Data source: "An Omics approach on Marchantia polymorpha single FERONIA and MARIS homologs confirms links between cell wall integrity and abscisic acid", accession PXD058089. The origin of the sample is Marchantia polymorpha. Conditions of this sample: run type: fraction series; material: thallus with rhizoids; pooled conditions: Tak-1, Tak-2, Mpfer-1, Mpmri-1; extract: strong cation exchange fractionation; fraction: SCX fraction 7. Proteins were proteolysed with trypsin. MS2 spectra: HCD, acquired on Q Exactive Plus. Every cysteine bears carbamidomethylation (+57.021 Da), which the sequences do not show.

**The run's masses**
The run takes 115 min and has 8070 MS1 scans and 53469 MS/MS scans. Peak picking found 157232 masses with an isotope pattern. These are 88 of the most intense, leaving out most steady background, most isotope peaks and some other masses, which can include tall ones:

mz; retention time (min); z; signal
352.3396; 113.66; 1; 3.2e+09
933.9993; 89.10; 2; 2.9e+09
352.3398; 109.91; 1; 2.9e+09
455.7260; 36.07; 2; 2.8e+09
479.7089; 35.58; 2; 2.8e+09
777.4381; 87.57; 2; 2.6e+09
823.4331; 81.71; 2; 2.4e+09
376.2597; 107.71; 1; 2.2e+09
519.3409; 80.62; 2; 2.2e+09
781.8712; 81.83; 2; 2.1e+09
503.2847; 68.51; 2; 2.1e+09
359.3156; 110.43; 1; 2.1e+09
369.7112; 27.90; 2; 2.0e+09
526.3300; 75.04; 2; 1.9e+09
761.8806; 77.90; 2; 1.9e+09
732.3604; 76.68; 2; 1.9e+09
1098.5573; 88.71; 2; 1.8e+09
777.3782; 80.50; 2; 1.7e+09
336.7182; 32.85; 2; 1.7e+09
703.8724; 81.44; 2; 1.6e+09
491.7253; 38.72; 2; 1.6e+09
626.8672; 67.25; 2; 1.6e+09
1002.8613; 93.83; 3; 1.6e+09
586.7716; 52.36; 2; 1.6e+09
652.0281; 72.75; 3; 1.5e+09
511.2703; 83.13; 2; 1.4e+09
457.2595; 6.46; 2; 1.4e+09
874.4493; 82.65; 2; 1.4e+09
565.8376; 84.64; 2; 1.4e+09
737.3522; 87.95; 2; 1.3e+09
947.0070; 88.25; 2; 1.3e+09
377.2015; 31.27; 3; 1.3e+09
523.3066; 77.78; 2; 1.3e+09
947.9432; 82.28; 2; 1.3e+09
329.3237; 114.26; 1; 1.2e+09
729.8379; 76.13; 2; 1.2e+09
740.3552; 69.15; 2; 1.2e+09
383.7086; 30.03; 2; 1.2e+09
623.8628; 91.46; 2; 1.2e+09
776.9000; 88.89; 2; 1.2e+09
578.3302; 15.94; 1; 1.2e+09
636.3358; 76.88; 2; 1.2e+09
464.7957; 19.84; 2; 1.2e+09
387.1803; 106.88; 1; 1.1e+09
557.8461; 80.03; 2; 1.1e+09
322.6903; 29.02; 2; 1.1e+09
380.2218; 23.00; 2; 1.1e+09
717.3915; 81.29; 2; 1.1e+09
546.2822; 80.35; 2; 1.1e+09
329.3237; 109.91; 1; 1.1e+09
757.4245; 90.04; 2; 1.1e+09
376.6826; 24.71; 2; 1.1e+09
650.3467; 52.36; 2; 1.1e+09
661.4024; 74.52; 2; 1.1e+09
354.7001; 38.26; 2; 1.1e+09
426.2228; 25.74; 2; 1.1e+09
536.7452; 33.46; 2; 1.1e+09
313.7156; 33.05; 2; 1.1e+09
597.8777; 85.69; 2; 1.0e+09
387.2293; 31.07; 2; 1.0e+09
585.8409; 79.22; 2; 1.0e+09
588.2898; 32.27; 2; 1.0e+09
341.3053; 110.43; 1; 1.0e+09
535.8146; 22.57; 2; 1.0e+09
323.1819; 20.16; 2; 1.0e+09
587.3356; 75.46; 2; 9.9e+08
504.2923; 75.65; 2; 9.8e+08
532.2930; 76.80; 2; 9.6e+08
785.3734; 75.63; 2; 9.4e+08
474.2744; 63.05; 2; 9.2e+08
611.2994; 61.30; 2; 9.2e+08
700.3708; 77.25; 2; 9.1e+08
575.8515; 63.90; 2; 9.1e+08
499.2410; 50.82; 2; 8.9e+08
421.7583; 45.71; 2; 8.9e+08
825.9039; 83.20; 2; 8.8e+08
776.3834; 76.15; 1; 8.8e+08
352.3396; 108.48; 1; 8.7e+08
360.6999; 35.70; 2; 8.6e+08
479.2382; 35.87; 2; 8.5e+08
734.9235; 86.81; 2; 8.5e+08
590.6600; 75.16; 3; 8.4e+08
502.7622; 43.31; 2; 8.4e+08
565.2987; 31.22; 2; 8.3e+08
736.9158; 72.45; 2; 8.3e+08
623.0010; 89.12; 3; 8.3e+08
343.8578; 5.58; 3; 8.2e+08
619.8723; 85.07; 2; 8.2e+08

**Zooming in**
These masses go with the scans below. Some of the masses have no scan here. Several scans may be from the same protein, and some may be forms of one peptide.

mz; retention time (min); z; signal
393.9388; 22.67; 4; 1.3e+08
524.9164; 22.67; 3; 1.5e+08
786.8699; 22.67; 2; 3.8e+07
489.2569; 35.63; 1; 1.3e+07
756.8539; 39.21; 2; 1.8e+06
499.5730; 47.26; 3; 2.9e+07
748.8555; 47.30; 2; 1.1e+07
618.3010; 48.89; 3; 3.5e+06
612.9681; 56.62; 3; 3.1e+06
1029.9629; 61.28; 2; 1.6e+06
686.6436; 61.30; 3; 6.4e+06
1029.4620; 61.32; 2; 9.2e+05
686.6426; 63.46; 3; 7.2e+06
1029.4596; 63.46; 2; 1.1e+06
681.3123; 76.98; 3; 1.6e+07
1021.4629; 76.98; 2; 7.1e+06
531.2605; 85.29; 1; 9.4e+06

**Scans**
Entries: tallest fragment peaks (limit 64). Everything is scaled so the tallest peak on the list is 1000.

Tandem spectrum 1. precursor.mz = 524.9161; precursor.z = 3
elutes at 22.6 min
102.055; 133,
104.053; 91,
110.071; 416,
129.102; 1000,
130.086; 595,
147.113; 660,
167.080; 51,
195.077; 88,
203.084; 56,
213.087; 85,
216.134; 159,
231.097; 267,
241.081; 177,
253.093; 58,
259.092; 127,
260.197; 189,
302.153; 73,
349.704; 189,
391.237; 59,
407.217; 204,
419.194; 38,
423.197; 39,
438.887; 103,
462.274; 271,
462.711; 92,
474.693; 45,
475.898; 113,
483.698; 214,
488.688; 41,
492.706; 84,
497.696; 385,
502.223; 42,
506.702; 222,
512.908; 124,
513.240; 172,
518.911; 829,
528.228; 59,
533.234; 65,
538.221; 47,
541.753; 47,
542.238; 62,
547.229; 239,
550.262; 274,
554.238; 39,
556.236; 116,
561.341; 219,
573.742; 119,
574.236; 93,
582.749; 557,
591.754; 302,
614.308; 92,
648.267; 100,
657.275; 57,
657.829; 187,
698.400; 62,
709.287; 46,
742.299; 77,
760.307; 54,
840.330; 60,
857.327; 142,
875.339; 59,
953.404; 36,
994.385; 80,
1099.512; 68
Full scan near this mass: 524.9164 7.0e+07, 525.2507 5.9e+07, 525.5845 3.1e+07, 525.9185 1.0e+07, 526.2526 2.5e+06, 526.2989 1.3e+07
Peptide: EESKGNDDHVAMIK (99%)
From: 14-3-3 domain-containing protein (AXG93_1130s1190, A0A176VJA6)
Ions assigned:
102.055; 133 a1,
104.053; 91 imm M,
110.071; 416 imm H,
129.102; 1000 y1-H2O,
130.086; 595 y1-NH3,
147.113; 660 y1,
167.080; 51 unassigned,
195.077; 88 unassigned,
203.084; 56 internal AM,
213.087; 85 unassigned,
216.134; 159 internal SK,
231.097; 267 a2,
241.081; 177 b2-H2O,
253.093; 58 internal DH,
259.092; 127 b2,
260.197; 189 y2,
302.153; 73 internal VAM,
349.704; 189 y6++,
391.237; 59 y3,
407.217; 204 y7++,
419.194; 38 unassigned,
423.197; 39 internal DHVA,
438.887; 103 y12+++,
462.274; 271 y4,
462.711; 92 unassigned,
474.693; 45 unassigned,
475.898; 113 unassigned,
483.698; 214 unassigned,
488.688; 41 unassigned,
492.706; 84 unassigned,
497.696; 385 b9-H2O++,
502.223; 42 unassigned,
506.702; 222 b9++,
512.908; 124 unassigned,
513.240; 172 unassigned,
518.911; 829 prec-H2O+++,
528.228; 59 unassigned,
533.234; 65 unassigned,
538.221; 47 unassigned,
541.753; 47 y10-NH3++,
542.238; 62 unassigned,
547.229; 239 b10-H2O++,
550.262; 274 y10++,
554.238; 39 unassigned,
556.236; 116 b10++,
561.341; 219 y5,
573.742; 119 unassigned,
574.236; 93 unassigned,
582.749; 557 b11-H2O++,
591.754; 302 b11++,
614.308; 92 y11++,
648.267; 100 b12-H2O++,
657.275; 57 b12++,
657.829; 187 y12++,
698.400; 62 y6,
709.287; 46 unassigned,
742.299; 77 b7-H2O,
760.307; 54 b7,
840.330; 60 unassigned,
857.327; 142 b8-H2O,
875.339; 59 b8,
953.404; 36 unassigned,
994.385; 80 b9-H2O,
1099.512; 68 y10

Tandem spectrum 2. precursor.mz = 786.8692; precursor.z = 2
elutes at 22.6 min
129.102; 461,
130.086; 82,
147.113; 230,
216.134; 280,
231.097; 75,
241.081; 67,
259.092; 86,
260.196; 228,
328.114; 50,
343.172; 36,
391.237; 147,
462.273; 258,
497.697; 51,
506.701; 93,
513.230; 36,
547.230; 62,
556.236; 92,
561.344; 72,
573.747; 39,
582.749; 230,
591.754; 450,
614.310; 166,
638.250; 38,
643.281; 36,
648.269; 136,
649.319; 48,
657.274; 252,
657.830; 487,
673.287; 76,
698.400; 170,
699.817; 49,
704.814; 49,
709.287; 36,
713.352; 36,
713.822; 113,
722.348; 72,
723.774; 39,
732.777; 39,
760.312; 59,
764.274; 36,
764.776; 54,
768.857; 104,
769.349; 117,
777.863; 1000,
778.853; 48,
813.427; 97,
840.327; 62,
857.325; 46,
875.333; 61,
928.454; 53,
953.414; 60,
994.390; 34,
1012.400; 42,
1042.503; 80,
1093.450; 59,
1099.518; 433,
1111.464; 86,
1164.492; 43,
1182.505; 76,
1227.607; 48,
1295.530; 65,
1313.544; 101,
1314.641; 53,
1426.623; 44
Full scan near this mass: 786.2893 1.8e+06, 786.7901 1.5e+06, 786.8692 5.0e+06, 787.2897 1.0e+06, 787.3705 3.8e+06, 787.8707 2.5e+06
Same neutral mass as scan 1, in a different charge state and at about the same time. The peaks in common include that scan's y2, y3, y4, y5, y6, y10, y11++ and y12++.
Peptide: EESKGNDDHVAMIK (99%)
From: 14-3-3 domain-containing protein (AXG93_1130s1190, A0A176VJA6)
Ions assigned:
129.102; 461 y1-H2O,
130.086; 82 y1-NH3,
147.113; 230 y1,
216.134; 280 internal SK,
231.097; 75 a2,
241.081; 67 b2-H2O,
259.092; 86 b2,
260.196; 228 y2,
328.114; 50 b3-H2O,
343.172; 36 unassigned,
391.237; 147 y3,
462.273; 258 y4,
497.697; 51 b9-H2O++,
506.701; 93 b9++,
513.230; 36 b5-H2O,
547.230; 62 b10-H2O++,
556.236; 92 b10++,
561.344; 72 y5,
573.747; 39 unassigned,
582.749; 230 b11-H2O++,
591.754; 450 b11++,
614.310; 166 y11++,
638.250; 38 unassigned,
643.281; 36 unassigned,
648.269; 136 b12-H2O++,
649.319; 48 y12-NH3++,
657.274; 252 b12++,
657.830; 487 y12++,
673.287; 76 unassigned,
698.400; 170 y6,
699.817; 49 unassigned,
704.814; 49 b13-H2O++,
709.287; 36 unassigned,
713.352; 36 unassigned,
713.822; 113 b13++,
722.348; 72 y13++,
723.774; 39 unassigned,
732.777; 39 unassigned,
760.312; 59 b7,
764.274; 36 unassigned,
764.776; 54 unassigned,
768.857; 104 unassigned,
769.349; 117 unassigned,
777.863; 1000 prec-H2O++,
778.853; 48 unassigned,
813.427; 97 y7,
840.327; 62 unassigned,
857.325; 46 b8-H2O,
875.333; 61 b8,
928.454; 53 y8,
953.414; 60 unassigned,
994.390; 34 b9-H2O,
1012.400; 42 b9,
1042.503; 80 y9,
1093.450; 59 b10-H2O,
1099.518; 433 y10,
1111.464; 86 b10,
1164.492; 43 b11-H2O,
1182.505; 76 b11,
1227.607; 48 y11,
1295.530; 65 b12-H2O,
1313.544; 101 b12,
1314.641; 53 y12,
1426.623; 44 b13

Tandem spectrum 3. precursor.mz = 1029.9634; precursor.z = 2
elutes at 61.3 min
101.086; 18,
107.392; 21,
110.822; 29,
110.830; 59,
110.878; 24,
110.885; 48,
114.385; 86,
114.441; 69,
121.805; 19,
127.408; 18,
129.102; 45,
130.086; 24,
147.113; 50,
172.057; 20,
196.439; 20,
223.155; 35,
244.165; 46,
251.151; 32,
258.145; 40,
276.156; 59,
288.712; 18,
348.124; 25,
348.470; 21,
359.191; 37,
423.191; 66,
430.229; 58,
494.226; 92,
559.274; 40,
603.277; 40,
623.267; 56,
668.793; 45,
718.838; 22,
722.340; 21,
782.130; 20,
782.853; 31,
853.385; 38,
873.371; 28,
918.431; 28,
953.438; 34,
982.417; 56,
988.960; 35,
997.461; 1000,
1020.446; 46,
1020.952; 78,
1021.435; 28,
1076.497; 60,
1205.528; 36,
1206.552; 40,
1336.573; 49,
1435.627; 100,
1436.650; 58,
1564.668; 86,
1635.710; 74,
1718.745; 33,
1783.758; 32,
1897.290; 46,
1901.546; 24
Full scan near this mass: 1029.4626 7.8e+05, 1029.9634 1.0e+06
Peptide: LAEQAERYDEMVEAM[Oxidation]EK via the M+1 peak (99%)
From: 14-3-3 domain-containing protein (AXG93_1130s1190, A0A176VJA6)
Ions assigned:
101.086; 18 unassigned,
107.392; 21 unassigned,
110.822; 29 unassigned,
110.830; 59 unassigned,
110.878; 24 unassigned,
110.885; 48 unassigned,
114.385; 86 unassigned,
114.441; 69 unassigned,
121.805; 19 unassigned,
127.408; 18 unassigned,
129.102; 45 y1-H2O,
130.086; 24 y1-NH3,
147.113; 50 y1,
172.057; 20 unassigned,
196.439; 20 unassigned,
223.155; 35 unassigned,
244.165; 46 unassigned,
251.151; 32 unassigned,
258.145; 40 y2-H2O,
276.156; 59 y2,
288.712; 18 unassigned,
348.124; 25 internal EAM[Oxidation],
348.470; 21 unassigned,
359.191; 37 y3-CH4SO,
423.191; 66 y3,
430.229; 58 y4-CH4SO,
494.226; 92 y4,
559.274; 40 unassigned,
603.277; 40 b10++,
623.267; 56 y5,
668.793; 45 b11++,
718.838; 22 unassigned,
722.340; 21 y6,
782.130; 20 unassigned,
782.853; 31 b13++,
853.385; 38 y7,
873.371; 28 unassigned,
918.431; 28 unassigned,
953.438; 34 unassigned,
982.417; 56 y8,
988.960; 35 unassigned,
997.461; 1000 prec-CH4SO++,
1020.446; 46 prec-H2O++,
1020.952; 78 prec-NH3++,
1021.435; 28 unassigned,
1076.497; 60 b9,
1205.528; 36 b10,
1206.552; 40 unassigned,
1336.573; 49 b11,
1435.627; 100 b12,
1436.650; 58 unassigned,
1564.668; 86 b13,
1635.710; 74 b14,
1718.745; 33 unassigned,
1783.758; 32 unassigned,
1897.290; 46 unassigned,
1901.546; 24 unassigned

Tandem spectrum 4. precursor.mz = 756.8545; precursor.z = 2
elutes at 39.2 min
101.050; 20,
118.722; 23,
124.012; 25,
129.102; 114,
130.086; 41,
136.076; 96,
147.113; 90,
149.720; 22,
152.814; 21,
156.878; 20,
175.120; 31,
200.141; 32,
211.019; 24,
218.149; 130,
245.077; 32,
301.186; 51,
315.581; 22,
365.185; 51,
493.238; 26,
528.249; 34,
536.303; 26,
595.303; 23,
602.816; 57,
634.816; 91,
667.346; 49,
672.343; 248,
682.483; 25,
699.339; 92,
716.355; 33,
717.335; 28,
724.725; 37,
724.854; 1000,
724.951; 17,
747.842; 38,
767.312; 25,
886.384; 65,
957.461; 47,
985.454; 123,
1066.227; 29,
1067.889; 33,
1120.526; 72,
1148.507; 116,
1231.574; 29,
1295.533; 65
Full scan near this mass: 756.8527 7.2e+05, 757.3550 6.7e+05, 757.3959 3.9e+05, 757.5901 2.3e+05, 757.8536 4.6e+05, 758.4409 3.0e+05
Peptide: DELREENVYM[Oxidation]AK (99%)
From: 14-3-3 domain-containing protein (AXG93_1130s1190, A0A176VJA6)
Ions assigned:
101.050; 20 unassigned,
118.722; 23 unassigned,
124.012; 25 unassigned,
129.102; 114 y1-H2O,
130.086; 41 y1-NH3,
136.076; 96 imm Y,
147.113; 90 y1,
149.720; 22 unassigned,
152.814; 21 unassigned,
156.878; 20 unassigned,
175.120; 31 unassigned,
200.141; 32 y2-H2O,
211.019; 24 unassigned,
218.149; 130 y2,
245.077; 32 b2,
301.186; 51 y3-CH4SO,
315.581; 22 unassigned,
365.185; 51 y3,
493.238; 26 b8++,
528.249; 34 y4,
536.303; 26 unassigned,
595.303; 23 unassigned,
602.816; 57 y10-CH4SO++,
634.816; 91 y10++,
667.346; 49 unassigned,
672.343; 248 unassigned,
682.483; 25 unassigned,
699.339; 92 y11++,
716.355; 33 unassigned,
717.335; 28 unassigned,
724.725; 37 unassigned,
724.854; 1000 prec-CH4SO++,
724.951; 17 unassigned,
747.842; 38 prec-H2O++,
767.312; 25 unassigned,
886.384; 65 b7,
957.461; 47 a8,
985.454; 123 b8,
1066.227; 29 unassigned,
1067.889; 33 unassigned,
1120.526; 72 a9,
1148.507; 116 b9,
1231.574; 29 unassigned,
1295.533; 65 unassigned

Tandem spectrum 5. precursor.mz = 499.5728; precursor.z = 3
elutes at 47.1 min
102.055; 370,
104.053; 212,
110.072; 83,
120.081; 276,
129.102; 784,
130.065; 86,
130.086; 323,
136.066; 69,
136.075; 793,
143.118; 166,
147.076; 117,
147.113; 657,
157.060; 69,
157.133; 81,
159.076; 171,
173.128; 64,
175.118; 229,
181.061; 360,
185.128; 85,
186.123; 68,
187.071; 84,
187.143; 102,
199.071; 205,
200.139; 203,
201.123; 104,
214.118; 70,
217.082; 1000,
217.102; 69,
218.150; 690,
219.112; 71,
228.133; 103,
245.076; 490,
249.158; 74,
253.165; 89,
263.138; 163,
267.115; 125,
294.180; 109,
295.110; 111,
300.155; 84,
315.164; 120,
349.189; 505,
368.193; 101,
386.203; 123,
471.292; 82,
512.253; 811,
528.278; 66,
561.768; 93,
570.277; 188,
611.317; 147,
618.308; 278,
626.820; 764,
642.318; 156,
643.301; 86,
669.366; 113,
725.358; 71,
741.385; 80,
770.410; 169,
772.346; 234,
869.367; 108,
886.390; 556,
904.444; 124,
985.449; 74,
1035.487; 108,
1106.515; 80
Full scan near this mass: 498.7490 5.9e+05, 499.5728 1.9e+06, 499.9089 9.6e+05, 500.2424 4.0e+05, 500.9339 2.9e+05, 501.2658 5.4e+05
Relative to scan 4, the neutral mass is about 16.00 Da lighter. Recurring here: that scan's b2, b7, b8, y1 and y2. Shifted by that mass, divided by the ion's charge: that scan's y3 to 349.189, y4 to 512.253, y10++ to 626.820.
Peptide: DELREENVYMAK (99%)
From: 14-3-3 domain-containing protein (AXG93_1130s1190, A0A176VJA6)
Ions assigned:
102.055; 370 imm E,
104.053; 212 imm M,
110.072; 83 unassigned,
120.081; 276 unassigned,
129.102; 784 y1-H2O,
130.065; 86 unassigned,
130.086; 323 y1-NH3,
136.066; 69 unassigned,
136.075; 793 imm Y,
143.118; 166 unassigned,
147.076; 117 unassigned,
147.113; 657 y1,
157.060; 69 unassigned,
157.133; 81 unassigned,
159.076; 171 unassigned,
173.128; 64 unassigned,
175.118; 229 unassigned,
181.061; 360 unassigned,
185.128; 85 unassigned,
186.123; 68 internal NV-CO,
187.071; 84 unassigned,
187.143; 102 unassigned,
199.071; 205 unassigned,
200.139; 203 y2-H2O,
201.123; 104 y2-NH3,
214.118; 70 internal NV,
217.082; 1000 a2,
217.102; 69 unassigned,
218.150; 690 y2,
219.112; 71 unassigned,
228.133; 103 unassigned,
245.076; 490 b2,
249.158; 74 unassigned,
253.165; 89 unassigned,
263.138; 163 internal VY,
267.115; 125 internal YM-CO,
294.180; 109 unassigned,
295.110; 111 internal YM,
300.155; 84 unassigned,
315.164; 120 unassigned,
349.189; 505 y3,
368.193; 101 unassigned,
386.203; 123 unassigned,
471.292; 82 unassigned,
512.253; 811 y4,
528.278; 66 internal ELRE,
561.768; 93 y9-NH3++,
570.277; 188 y9++,
611.317; 147 y5,
618.308; 278 y10-NH3++,
626.820; 764 y10++,
642.318; 156 unassigned,
643.301; 86 b5,
669.366; 113 unassigned,
725.358; 71 y6,
741.385; 80 unassigned,
770.410; 169 unassigned,
772.346; 234 b6,
869.367; 108 b7-NH3,
886.390; 556 b7,
904.444; 124 unassigned,
985.449; 74 b8,
1035.487; 108 unassigned,
1106.515; 80 unassigned

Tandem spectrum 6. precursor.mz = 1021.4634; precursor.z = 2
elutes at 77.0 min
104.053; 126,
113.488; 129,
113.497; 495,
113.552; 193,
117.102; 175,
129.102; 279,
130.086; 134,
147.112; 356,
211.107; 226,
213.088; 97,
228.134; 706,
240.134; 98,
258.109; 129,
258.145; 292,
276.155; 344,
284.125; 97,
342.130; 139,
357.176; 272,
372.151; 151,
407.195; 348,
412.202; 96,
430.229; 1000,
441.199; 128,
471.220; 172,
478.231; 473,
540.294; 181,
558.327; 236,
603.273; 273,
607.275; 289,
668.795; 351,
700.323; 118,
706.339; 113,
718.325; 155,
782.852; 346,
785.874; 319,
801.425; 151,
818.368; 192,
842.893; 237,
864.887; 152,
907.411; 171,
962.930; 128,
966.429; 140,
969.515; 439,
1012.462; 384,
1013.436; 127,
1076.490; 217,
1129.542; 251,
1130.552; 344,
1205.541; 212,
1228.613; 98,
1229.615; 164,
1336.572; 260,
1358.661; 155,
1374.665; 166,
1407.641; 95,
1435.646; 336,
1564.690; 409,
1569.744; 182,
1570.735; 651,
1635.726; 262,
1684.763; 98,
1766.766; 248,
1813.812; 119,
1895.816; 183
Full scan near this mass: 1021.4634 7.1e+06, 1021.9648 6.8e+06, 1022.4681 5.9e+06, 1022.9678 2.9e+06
Peptide: LAEQAERYDEMVEAMEK (99%)
From: 14-3-3 domain-containing protein (AXG93_1130s1190, A0A176VJA6)
Ions assigned:
104.053; 126 imm M,
113.488; 129 unassigned,
113.497; 495 unassigned,
113.552; 193 unassigned,
117.102; 175 unassigned,
129.102; 279 y1-H2O,
130.086; 134 y1-NH3,
147.112; 356 y1,
211.107; 226 unassigned,
213.088; 97 unassigned,
228.134; 706 unassigned,
240.134; 98 unassigned,
258.109; 129 internal EQ,
258.145; 292 y2-H2O,
276.155; 344 y2,
284.125; 97 unassigned,
342.130; 139 unassigned,
357.176; 272 unassigned,
372.151; 151 unassigned,
407.195; 348 y3,
412.202; 96 unassigned,
430.229; 1000 unassigned,
441.199; 128 unassigned,
471.220; 172 unassigned,
478.231; 473 y4,
540.294; 181 unassigned,
558.327; 236 unassigned,
603.273; 273 b10++,
607.275; 289 y5,
668.795; 351 b11++,
700.323; 118 unassigned,
706.339; 113 y6,
718.325; 155 b12++,
782.852; 346 b13++,
785.874; 319 unassigned,
801.425; 151 unassigned,
818.368; 192 b14++,
842.893; 237 unassigned,
864.887; 152 y14++,
907.411; 171 unassigned,
962.930; 128 unassigned,
966.429; 140 y8,
969.515; 439 unassigned,
1012.462; 384 prec-H2O++,
1013.436; 127 unassigned,
1076.490; 217 b9,
1129.542; 251 unassigned,
1130.552; 344 unassigned,
1205.541; 212 b10,
1228.613; 98 unassigned,
1229.615; 164 unassigned,
1336.572; 260 b11,
1358.661; 155 unassigned,
1374.665; 166 unassigned,
1407.641; 95 unassigned,
1435.646; 336 b12,
1564.690; 409 b13,
1569.744; 182 unassigned,
1570.735; 651 unassigned,
1635.726; 262 b14,
1684.763; 98 unassigned,
1766.766; 248 b15,
1813.812; 119 unassigned,
1895.816; 183 b16

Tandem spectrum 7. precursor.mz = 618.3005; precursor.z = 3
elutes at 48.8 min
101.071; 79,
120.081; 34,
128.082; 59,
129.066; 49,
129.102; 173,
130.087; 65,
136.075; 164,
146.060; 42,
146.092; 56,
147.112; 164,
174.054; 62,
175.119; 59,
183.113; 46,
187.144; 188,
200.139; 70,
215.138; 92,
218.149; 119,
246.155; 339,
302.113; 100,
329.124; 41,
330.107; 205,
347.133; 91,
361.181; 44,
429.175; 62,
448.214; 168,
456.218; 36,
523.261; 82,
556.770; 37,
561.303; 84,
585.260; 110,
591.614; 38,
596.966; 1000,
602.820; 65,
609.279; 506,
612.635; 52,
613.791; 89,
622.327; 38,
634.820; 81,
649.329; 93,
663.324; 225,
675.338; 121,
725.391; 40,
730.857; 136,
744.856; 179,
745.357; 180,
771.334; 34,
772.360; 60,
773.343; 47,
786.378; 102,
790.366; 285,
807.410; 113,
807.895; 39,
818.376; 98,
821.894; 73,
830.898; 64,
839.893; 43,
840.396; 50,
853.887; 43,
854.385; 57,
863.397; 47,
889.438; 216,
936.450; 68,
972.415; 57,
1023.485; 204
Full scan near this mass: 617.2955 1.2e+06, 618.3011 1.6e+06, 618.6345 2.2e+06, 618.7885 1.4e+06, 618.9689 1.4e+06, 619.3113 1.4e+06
Against scan 4, this peptide measures about 340.19 Da heavier. Shared peaks include scan 4's y1, y2 and y10++. Moved by the same mass, divided by the ion's charge: that scan's b2 to 585.260 (b5 here), b8++ to 663.324 (b11++ here).
Peptide: [Acetyl]-AARDELREENVYM[Oxidation]AK (99%)
From: 14-3-3 domain-containing protein (AXG93_1130s1190, A0A176VJA6)
Ions assigned:
101.071; 79 unassigned,
120.081; 34 unassigned,
128.082; 59 unassigned,
129.066; 49 unassigned,
129.102; 173 y1-H2O,
130.087; 65 y1-NH3,
136.075; 164 imm Y,
146.060; 42 unassigned,
146.092; 56 unassigned,
147.112; 164 y1,
174.054; 62 unassigned,
175.119; 59 unassigned,
183.113; 46 unassigned,
187.144; 188 unassigned,
200.139; 70 y2-H2O,
215.138; 92 unassigned,
218.149; 119 y2,
246.155; 339 unassigned,
302.113; 100 unassigned,
329.124; 41 unassigned,
330.107; 205 unassigned,
347.133; 91 unassigned,
361.181; 44 unassigned,
429.175; 62 unassigned,
448.214; 168 unassigned,
456.218; 36 b4,
523.261; 82 unassigned,
556.770; 37 b9++,
561.303; 84 unassigned,
585.260; 110 b5,
591.614; 38 unassigned,
596.966; 1000 prec-CH4SO+++,
602.820; 65 y10-CH4SO++,
609.279; 506 unassigned,
612.635; 52 unassigned,
613.791; 89 b10++,
622.327; 38 unassigned,
634.820; 81 y10++,
649.329; 93 unassigned,
663.324; 225 b11++,
675.338; 121 unassigned,
725.391; 40 unassigned,
730.857; 136 unassigned,
744.856; 179 b12++,
745.357; 180 b12++ isotope,
771.334; 34 unassigned,
772.360; 60 unassigned,
773.343; 47 unassigned,
786.378; 102 unassigned,
790.366; 285 unassigned,
807.410; 113 unassigned,
807.895; 39 unassigned,
818.376; 98 b13++,
821.894; 73 unassigned,
830.898; 64 unassigned,
839.893; 43 unassigned,
840.396; 50 unassigned,
853.887; 43 b14++,
854.385; 57 b14++ isotope,
863.397; 47 unassigned,
889.438; 216 unassigned,
936.450; 68 unassigned,
972.415; 57 unassigned,
1023.485; 204 unassigned

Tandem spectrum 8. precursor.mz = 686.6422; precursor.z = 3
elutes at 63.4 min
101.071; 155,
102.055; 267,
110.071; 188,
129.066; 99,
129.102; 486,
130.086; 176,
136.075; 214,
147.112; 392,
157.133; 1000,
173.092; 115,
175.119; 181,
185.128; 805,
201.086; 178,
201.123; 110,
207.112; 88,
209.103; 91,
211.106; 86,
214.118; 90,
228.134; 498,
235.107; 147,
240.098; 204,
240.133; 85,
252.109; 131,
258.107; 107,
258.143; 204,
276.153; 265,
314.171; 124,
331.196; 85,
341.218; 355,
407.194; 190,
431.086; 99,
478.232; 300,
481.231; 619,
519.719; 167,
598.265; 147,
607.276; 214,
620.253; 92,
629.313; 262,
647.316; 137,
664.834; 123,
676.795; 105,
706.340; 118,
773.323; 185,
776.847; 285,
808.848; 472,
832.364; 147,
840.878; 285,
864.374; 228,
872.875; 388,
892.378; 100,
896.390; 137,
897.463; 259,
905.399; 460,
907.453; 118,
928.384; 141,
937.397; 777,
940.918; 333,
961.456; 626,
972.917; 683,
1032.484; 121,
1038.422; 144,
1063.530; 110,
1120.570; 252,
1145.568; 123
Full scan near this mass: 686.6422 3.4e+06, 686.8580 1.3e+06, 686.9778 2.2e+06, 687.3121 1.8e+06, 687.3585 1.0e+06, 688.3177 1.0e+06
Compared with scan 6, this peptide measures about 15.99 Da heavier. Shared peaks include scan 6's y1, y2, y3, y4, y5 and y6. Shifted by that mass, divided by the ion's charge: scan 6's b11++ to 676.795, y14++ to 872.875.
Peptide: LAEQAERYDEM[Oxidation]VEAMEK (99%)
From: 14-3-3 domain-containing protein (AXG93_1130s1190, A0A176VJA6)
Ions assigned:
101.071; 155 imm Q,
102.055; 267 imm E,
110.071; 188 unassigned,
129.066; 99 unassigned,
129.102; 486 y1-H2O,
130.086; 176 y1-NH3,
136.075; 214 imm Y,
147.112; 392 y1,
157.133; 1000 a2,
173.092; 115 internal AE-CO,
175.119; 181 unassigned,
185.128; 805 b2,
201.086; 178 internal AE,
201.123; 110 unassigned,
207.112; 88 unassigned,
209.103; 91 unassigned,
211.106; 86 unassigned,
214.118; 90 unassigned,
228.134; 498 unassigned,
235.107; 147 unassigned,
240.098; 204 internal EQ-H2O,
240.133; 85 unassigned,
252.109; 131 unassigned,
258.107; 107 internal EQ,
258.143; 204 y2-H2O,
276.153; 265 y2,
314.171; 124 b3,
331.196; 85 unassigned,
341.218; 355 unassigned,
407.194; 190 y3,
431.086; 99 unassigned,
478.232; 300 y4,
481.231; 619 unassigned,
519.719; 167 unassigned,
598.265; 147 unassigned,
607.276; 214 y5,
620.253; 92 unassigned,
629.313; 262 unassigned,
647.316; 137 unassigned,
664.834; 123 unassigned,
676.795; 105 b11++,
706.340; 118 y6,
773.323; 185 y12++,
776.847; 285 y13-CH4SO++,
808.848; 472 y13++,
832.364; 147 unassigned,
840.878; 285 y14-CH4SO++,
864.374; 228 y14-NH3++,
872.875; 388 y14++,
892.378; 100 unassigned,
896.390; 137 unassigned,
897.463; 259 unassigned,
905.399; 460 y15-CH4SO++,
907.453; 118 unassigned,
928.384; 141 y15-H2O++,
937.397; 777 y15++,
940.918; 333 y16-CH4SO++,
961.456; 626 unassigned,
972.917; 683 y16++,
1032.484; 121 unassigned,
1038.422; 144 unassigned,
1063.530; 110 unassigned,
1120.570; 252 unassigned,
1145.568; 123 unassigned

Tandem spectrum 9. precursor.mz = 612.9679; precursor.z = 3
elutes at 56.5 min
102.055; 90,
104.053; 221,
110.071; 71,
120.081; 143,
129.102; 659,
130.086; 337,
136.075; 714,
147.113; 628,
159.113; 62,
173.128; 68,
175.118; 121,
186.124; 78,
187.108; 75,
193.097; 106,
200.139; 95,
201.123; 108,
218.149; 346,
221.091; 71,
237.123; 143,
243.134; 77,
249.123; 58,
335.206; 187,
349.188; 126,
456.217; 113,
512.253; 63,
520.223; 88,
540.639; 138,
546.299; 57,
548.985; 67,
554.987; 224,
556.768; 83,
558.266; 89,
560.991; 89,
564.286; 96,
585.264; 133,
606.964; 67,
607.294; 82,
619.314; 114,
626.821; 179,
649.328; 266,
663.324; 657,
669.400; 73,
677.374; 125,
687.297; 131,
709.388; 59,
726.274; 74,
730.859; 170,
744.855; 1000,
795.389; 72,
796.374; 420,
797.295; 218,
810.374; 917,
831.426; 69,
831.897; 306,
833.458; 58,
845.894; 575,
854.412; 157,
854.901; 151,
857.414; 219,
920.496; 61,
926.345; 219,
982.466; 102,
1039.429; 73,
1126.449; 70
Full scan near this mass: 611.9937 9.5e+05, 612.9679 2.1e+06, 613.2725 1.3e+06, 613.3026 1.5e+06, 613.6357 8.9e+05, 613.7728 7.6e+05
Compared with scan 7, this peptide measures about 16.00 Da lighter. The peaks in common include scan 7's b4, b5, b9++, b11++, b12++, y1 and y2. Shifted by that mass, divided by the ion's charge: scan 7's b13++ to 810.374, b14++ to 845.894, y10++ to 626.821.
Peptide: [Acetyl]-AARDELREENVYMAK (99%)
From: 14-3-3 domain-containing protein (AXG93_1130s1190, A0A176VJA6)
Ions assigned:
102.055; 90 imm E,
104.053; 221 imm M,
110.071; 71 unassigned,
120.081; 143 unassigned,
129.102; 659 y1-H2O,
130.086; 337 y1-NH3,
136.075; 714 imm Y,
147.113; 628 y1,
159.113; 62 unassigned,
173.128; 68 unassigned,
175.118; 121 unassigned,
186.124; 78 unassigned,
187.108; 75 unassigned,
193.097; 106 unassigned,
200.139; 95 y2-H2O,
201.123; 108 y2-NH3,
218.149; 346 y2,
221.091; 71 unassigned,
237.123; 143 unassigned,
243.134; 77 internal EL,
249.123; 58 unassigned,
335.206; 187 unassigned,
349.188; 126 y3,
456.217; 113 b4,
512.253; 63 y4,
520.223; 88 unassigned,
540.639; 138 unassigned,
546.299; 57 unassigned,
548.985; 67 unassigned,
554.987; 224 unassigned,
556.768; 83 b9++,
558.266; 89 unassigned,
560.991; 89 unassigned,
564.286; 96 unassigned,
585.264; 133 b5,
606.964; 67 prec-H2O+++,
607.294; 82 prec-NH3+++,
619.314; 114 unassigned,
626.821; 179 y10++,
649.328; 266 unassigned,
663.324; 657 b11++,
669.400; 73 unassigned,
677.374; 125 unassigned,
687.297; 131 unassigned,
709.388; 59 unassigned,
726.274; 74 unassigned,
730.859; 170 unassigned,
744.855; 1000 b12++,
795.389; 72 unassigned,
796.374; 420 unassigned,
797.295; 218 unassigned,
810.374; 917 b13++,
831.426; 69 unassigned,
831.897; 306 unassigned,
833.458; 58 unassigned,
845.894; 575 b14++,
854.412; 157 y7,
854.901; 151 unassigned,
857.414; 219 unassigned,
920.496; 61 unassigned,
926.345; 219 unassigned,
982.466; 102 unassigned,
1039.429; 73 unassigned,
1126.449; 70 unassigned

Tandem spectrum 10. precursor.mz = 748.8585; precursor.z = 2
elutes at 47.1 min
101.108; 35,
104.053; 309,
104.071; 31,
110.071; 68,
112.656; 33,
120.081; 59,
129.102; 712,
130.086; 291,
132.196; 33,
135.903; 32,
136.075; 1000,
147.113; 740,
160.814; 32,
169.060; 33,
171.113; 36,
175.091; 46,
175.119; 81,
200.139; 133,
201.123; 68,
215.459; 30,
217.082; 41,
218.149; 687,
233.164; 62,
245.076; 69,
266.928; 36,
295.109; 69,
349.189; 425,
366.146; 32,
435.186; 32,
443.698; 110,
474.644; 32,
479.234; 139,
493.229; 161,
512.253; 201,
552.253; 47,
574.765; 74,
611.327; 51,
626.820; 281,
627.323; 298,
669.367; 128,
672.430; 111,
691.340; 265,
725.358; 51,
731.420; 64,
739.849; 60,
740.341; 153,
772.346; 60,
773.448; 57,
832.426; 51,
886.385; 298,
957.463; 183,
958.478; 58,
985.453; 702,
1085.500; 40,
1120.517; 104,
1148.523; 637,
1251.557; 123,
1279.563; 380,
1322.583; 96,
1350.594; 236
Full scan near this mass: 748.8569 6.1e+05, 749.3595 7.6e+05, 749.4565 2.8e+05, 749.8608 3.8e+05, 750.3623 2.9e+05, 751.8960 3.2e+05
The same neutral mass as scan 5, at another charge and at about the same time. Recurring here: that scan's b8, y1, y2, y3, y4, y5, y6 and y10++.
Peptide: DELREENVYMAK (99%)
From: 14-3-3 domain-containing protein (AXG93_1130s1190, A0A176VJA6)
Ions assigned:
101.108; 35 imm K,
104.053; 309 imm M,
104.071; 31 unassigned,
110.071; 68 unassigned,
112.656; 33 unassigned,
120.081; 59 unassigned,
129.102; 712 y1-H2O,
130.086; 291 y1-NH3,
132.196; 33 unassigned,
135.903; 32 unassigned,
136.075; 1000 imm Y,
147.113; 740 y1,
160.814; 32 unassigned,
169.060; 33 unassigned,
171.113; 36 unassigned,
175.091; 46 unassigned,
175.119; 81 unassigned,
200.139; 133 y2-H2O,
201.123; 68 y2-NH3,
215.459; 30 unassigned,
217.082; 41 a2,
218.149; 687 y2,
233.164; 62 unassigned,
245.076; 69 b2,
266.928; 36 unassigned,
295.109; 69 internal YM,
349.189; 425 y3,
366.146; 32 internal YMA,
435.186; 32 b7-NH3++,
443.698; 110 b7++,
474.644; 32 unassigned,
479.234; 139 unassigned,
493.229; 161 b8++,
512.253; 201 y4,
552.253; 47 unassigned,
574.765; 74 b9++,
611.327; 51 y5,
626.820; 281 y10++,
627.323; 298 y10++ isotope,
669.367; 128 unassigned,
672.430; 111 unassigned,
691.340; 265 y11++,
725.358; 51 y6,
731.420; 64 unassigned,
739.849; 60 prec-H2O++,
740.341; 153 prec-NH3++,
772.346; 60 b6,
773.448; 57 unassigned,
832.426; 51 unassigned,
886.385; 298 b7,
957.463; 183 a8,
958.478; 58 unassigned,
985.453; 702 b8,
1085.500; 40 unassigned,
1120.517; 104 a9,
1148.523; 637 b9,
1251.557; 123 a10,
1279.563; 380 b10,
1322.583; 96 unassigned,
1350.594; 236 b11

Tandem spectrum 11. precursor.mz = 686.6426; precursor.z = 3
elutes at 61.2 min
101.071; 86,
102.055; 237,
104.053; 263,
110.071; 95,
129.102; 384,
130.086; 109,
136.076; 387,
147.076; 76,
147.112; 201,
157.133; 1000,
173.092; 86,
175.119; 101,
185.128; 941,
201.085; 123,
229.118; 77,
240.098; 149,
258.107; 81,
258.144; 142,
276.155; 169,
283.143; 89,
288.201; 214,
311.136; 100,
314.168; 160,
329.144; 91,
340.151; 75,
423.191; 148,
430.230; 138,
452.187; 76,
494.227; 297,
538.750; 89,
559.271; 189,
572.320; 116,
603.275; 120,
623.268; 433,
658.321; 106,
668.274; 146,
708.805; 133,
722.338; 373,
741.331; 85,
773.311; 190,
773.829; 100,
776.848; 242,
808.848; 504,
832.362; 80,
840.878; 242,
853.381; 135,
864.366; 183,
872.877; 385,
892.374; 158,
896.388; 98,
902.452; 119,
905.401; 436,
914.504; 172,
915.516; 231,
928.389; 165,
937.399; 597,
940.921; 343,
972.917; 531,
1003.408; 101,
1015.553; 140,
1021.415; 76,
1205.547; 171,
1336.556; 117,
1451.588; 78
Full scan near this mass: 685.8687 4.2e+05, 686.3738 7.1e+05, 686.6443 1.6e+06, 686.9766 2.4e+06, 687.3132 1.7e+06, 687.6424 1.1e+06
Same precursor as scan 8, but 2 min earlier. A modification may sit on another residue here, which would move the fragments between the two sites. Shared peaks include scan 8's b2, b3, y1, y2, y13++, y14++, y15++ and y16++.
Peptide: LAEQAERYDEMVEAM[Oxidation]EK (99%)
From: 14-3-3 domain-containing protein (AXG93_1130s1190, A0A176VJA6)
Ions assigned:
101.071; 86 imm Q,
102.055; 237 imm E,
104.053; 263 imm M,
110.071; 95 unassigned,
129.102; 384 y1-H2O,
130.086; 109 y1-NH3,
136.076; 387 imm Y,
147.076; 76 unassigned,
147.112; 201 y1,
157.133; 1000 a2,
173.092; 86 internal AE-CO,
175.119; 101 unassigned,
185.128; 941 b2,
201.085; 123 internal AE,
229.118; 77 internal VE,
240.098; 149 internal EQ-H2O,
258.107; 81 internal EQ,
258.144; 142 y2-H2O,
276.155; 169 y2,
283.143; 89 unassigned,
288.201; 214 unassigned,
311.136; 100 internal AEQ-H2O,
314.168; 160 b3,
329.144; 91 internal AEQ,
340.151; 75 unassigned,
423.191; 148 y3,
430.230; 138 y4-CH4SO,
452.187; 76 unassigned,
494.227; 297 y4,
538.750; 89 b9++,
559.271; 189 y5-CH4SO,
572.320; 116 unassigned,
603.275; 120 b10++,
623.268; 433 y5,
658.321; 106 unassigned,
668.274; 146 unassigned,
708.805; 133 y11++,
722.338; 373 y6,
741.331; 85 unassigned,
773.311; 190 unassigned,
773.829; 100 unassigned,
776.848; 242 y13-CH4SO++,
808.848; 504 y13++,
832.362; 80 unassigned,
840.878; 242 y14-CH4SO++,
853.381; 135 y7,
864.366; 183 y14-NH3++,
872.877; 385 y14++,
892.374; 158 unassigned,
896.388; 98 unassigned,
902.452; 119 unassigned,
905.401; 436 y15-CH4SO++,
914.504; 172 unassigned,
915.516; 231 unassigned,
928.389; 165 y15-H2O++,
937.399; 597 y15++,
940.921; 343 y16-CH4SO++,
972.917; 531 y16++,
1003.408; 101 unassigned,
1015.553; 140 unassigned,
1021.415; 76 unassigned,
1205.547; 171 b10,
1336.556; 117 unassigned,
1451.588; 78 unassigned

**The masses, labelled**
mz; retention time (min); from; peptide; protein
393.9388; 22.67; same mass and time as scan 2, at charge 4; EESKGNDDHVAMIK; 14-3-3 domain-containing protein (A0A176VJA6)
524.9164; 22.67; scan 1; EESKGNDDHVAMIK; 14-3-3 domain-containing protein (A0A176VJA6)
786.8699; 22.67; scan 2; EESKGNDDHVAMIK; 14-3-3 domain-containing protein (A0A176VJA6)
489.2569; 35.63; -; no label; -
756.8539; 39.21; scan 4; DELREENVYM[Oxidation]AK; 14-3-3 domain-containing protein (A0A176VJA6)
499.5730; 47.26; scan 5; DELREENVYMAK; 14-3-3 domain-containing protein (A0A176VJA6)
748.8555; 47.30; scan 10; DELREENVYMAK; 14-3-3 domain-containing protein (A0A176VJA6)
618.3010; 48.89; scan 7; [Acetyl]-AARDELREENVYM[Oxidation]AK; 14-3-3 domain-containing protein (A0A176VJA6)
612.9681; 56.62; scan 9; [Acetyl]-AARDELREENVYMAK; 14-3-3 domain-containing protein (A0A176VJA6)
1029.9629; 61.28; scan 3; LAEQAERYDEMVEAM[Oxidation]EK via the M+1 peak; 14-3-3 domain-containing protein (A0A176VJA6)
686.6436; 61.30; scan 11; LAEQAERYDEMVEAM[Oxidation]EK; 14-3-3 domain-containing protein (A0A176VJA6)
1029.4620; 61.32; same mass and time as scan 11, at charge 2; LAEQAERYDEMVEAM[Oxidation]EK; 14-3-3 domain-containing protein (A0A176VJA6)
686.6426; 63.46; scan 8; LAEQAERYDEM[Oxidation]VEAMEK; 14-3-3 domain-containing protein (A0A176VJA6)
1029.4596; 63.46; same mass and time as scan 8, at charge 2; LAEQAERYDEM[Oxidation]VEAMEK; 14-3-3 domain-containing protein (A0A176VJA6)
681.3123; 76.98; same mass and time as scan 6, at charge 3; LAEQAERYDEMVEAMEK; 14-3-3 domain-containing protein (A0A176VJA6)
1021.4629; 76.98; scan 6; LAEQAERYDEMVEAMEK; 14-3-3 domain-containing protein (A0A176VJA6)
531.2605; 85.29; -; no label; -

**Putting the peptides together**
- Scans 1, 2, 3, 4, 5, 6, 7, 8, 9, 10 and 11: 4 peptides of 14-3-3 domain-containing protein (AXG93_1130s1190, A0A176VJA6). These scans cover residues 2-33 and 76-89 of its 260 residues.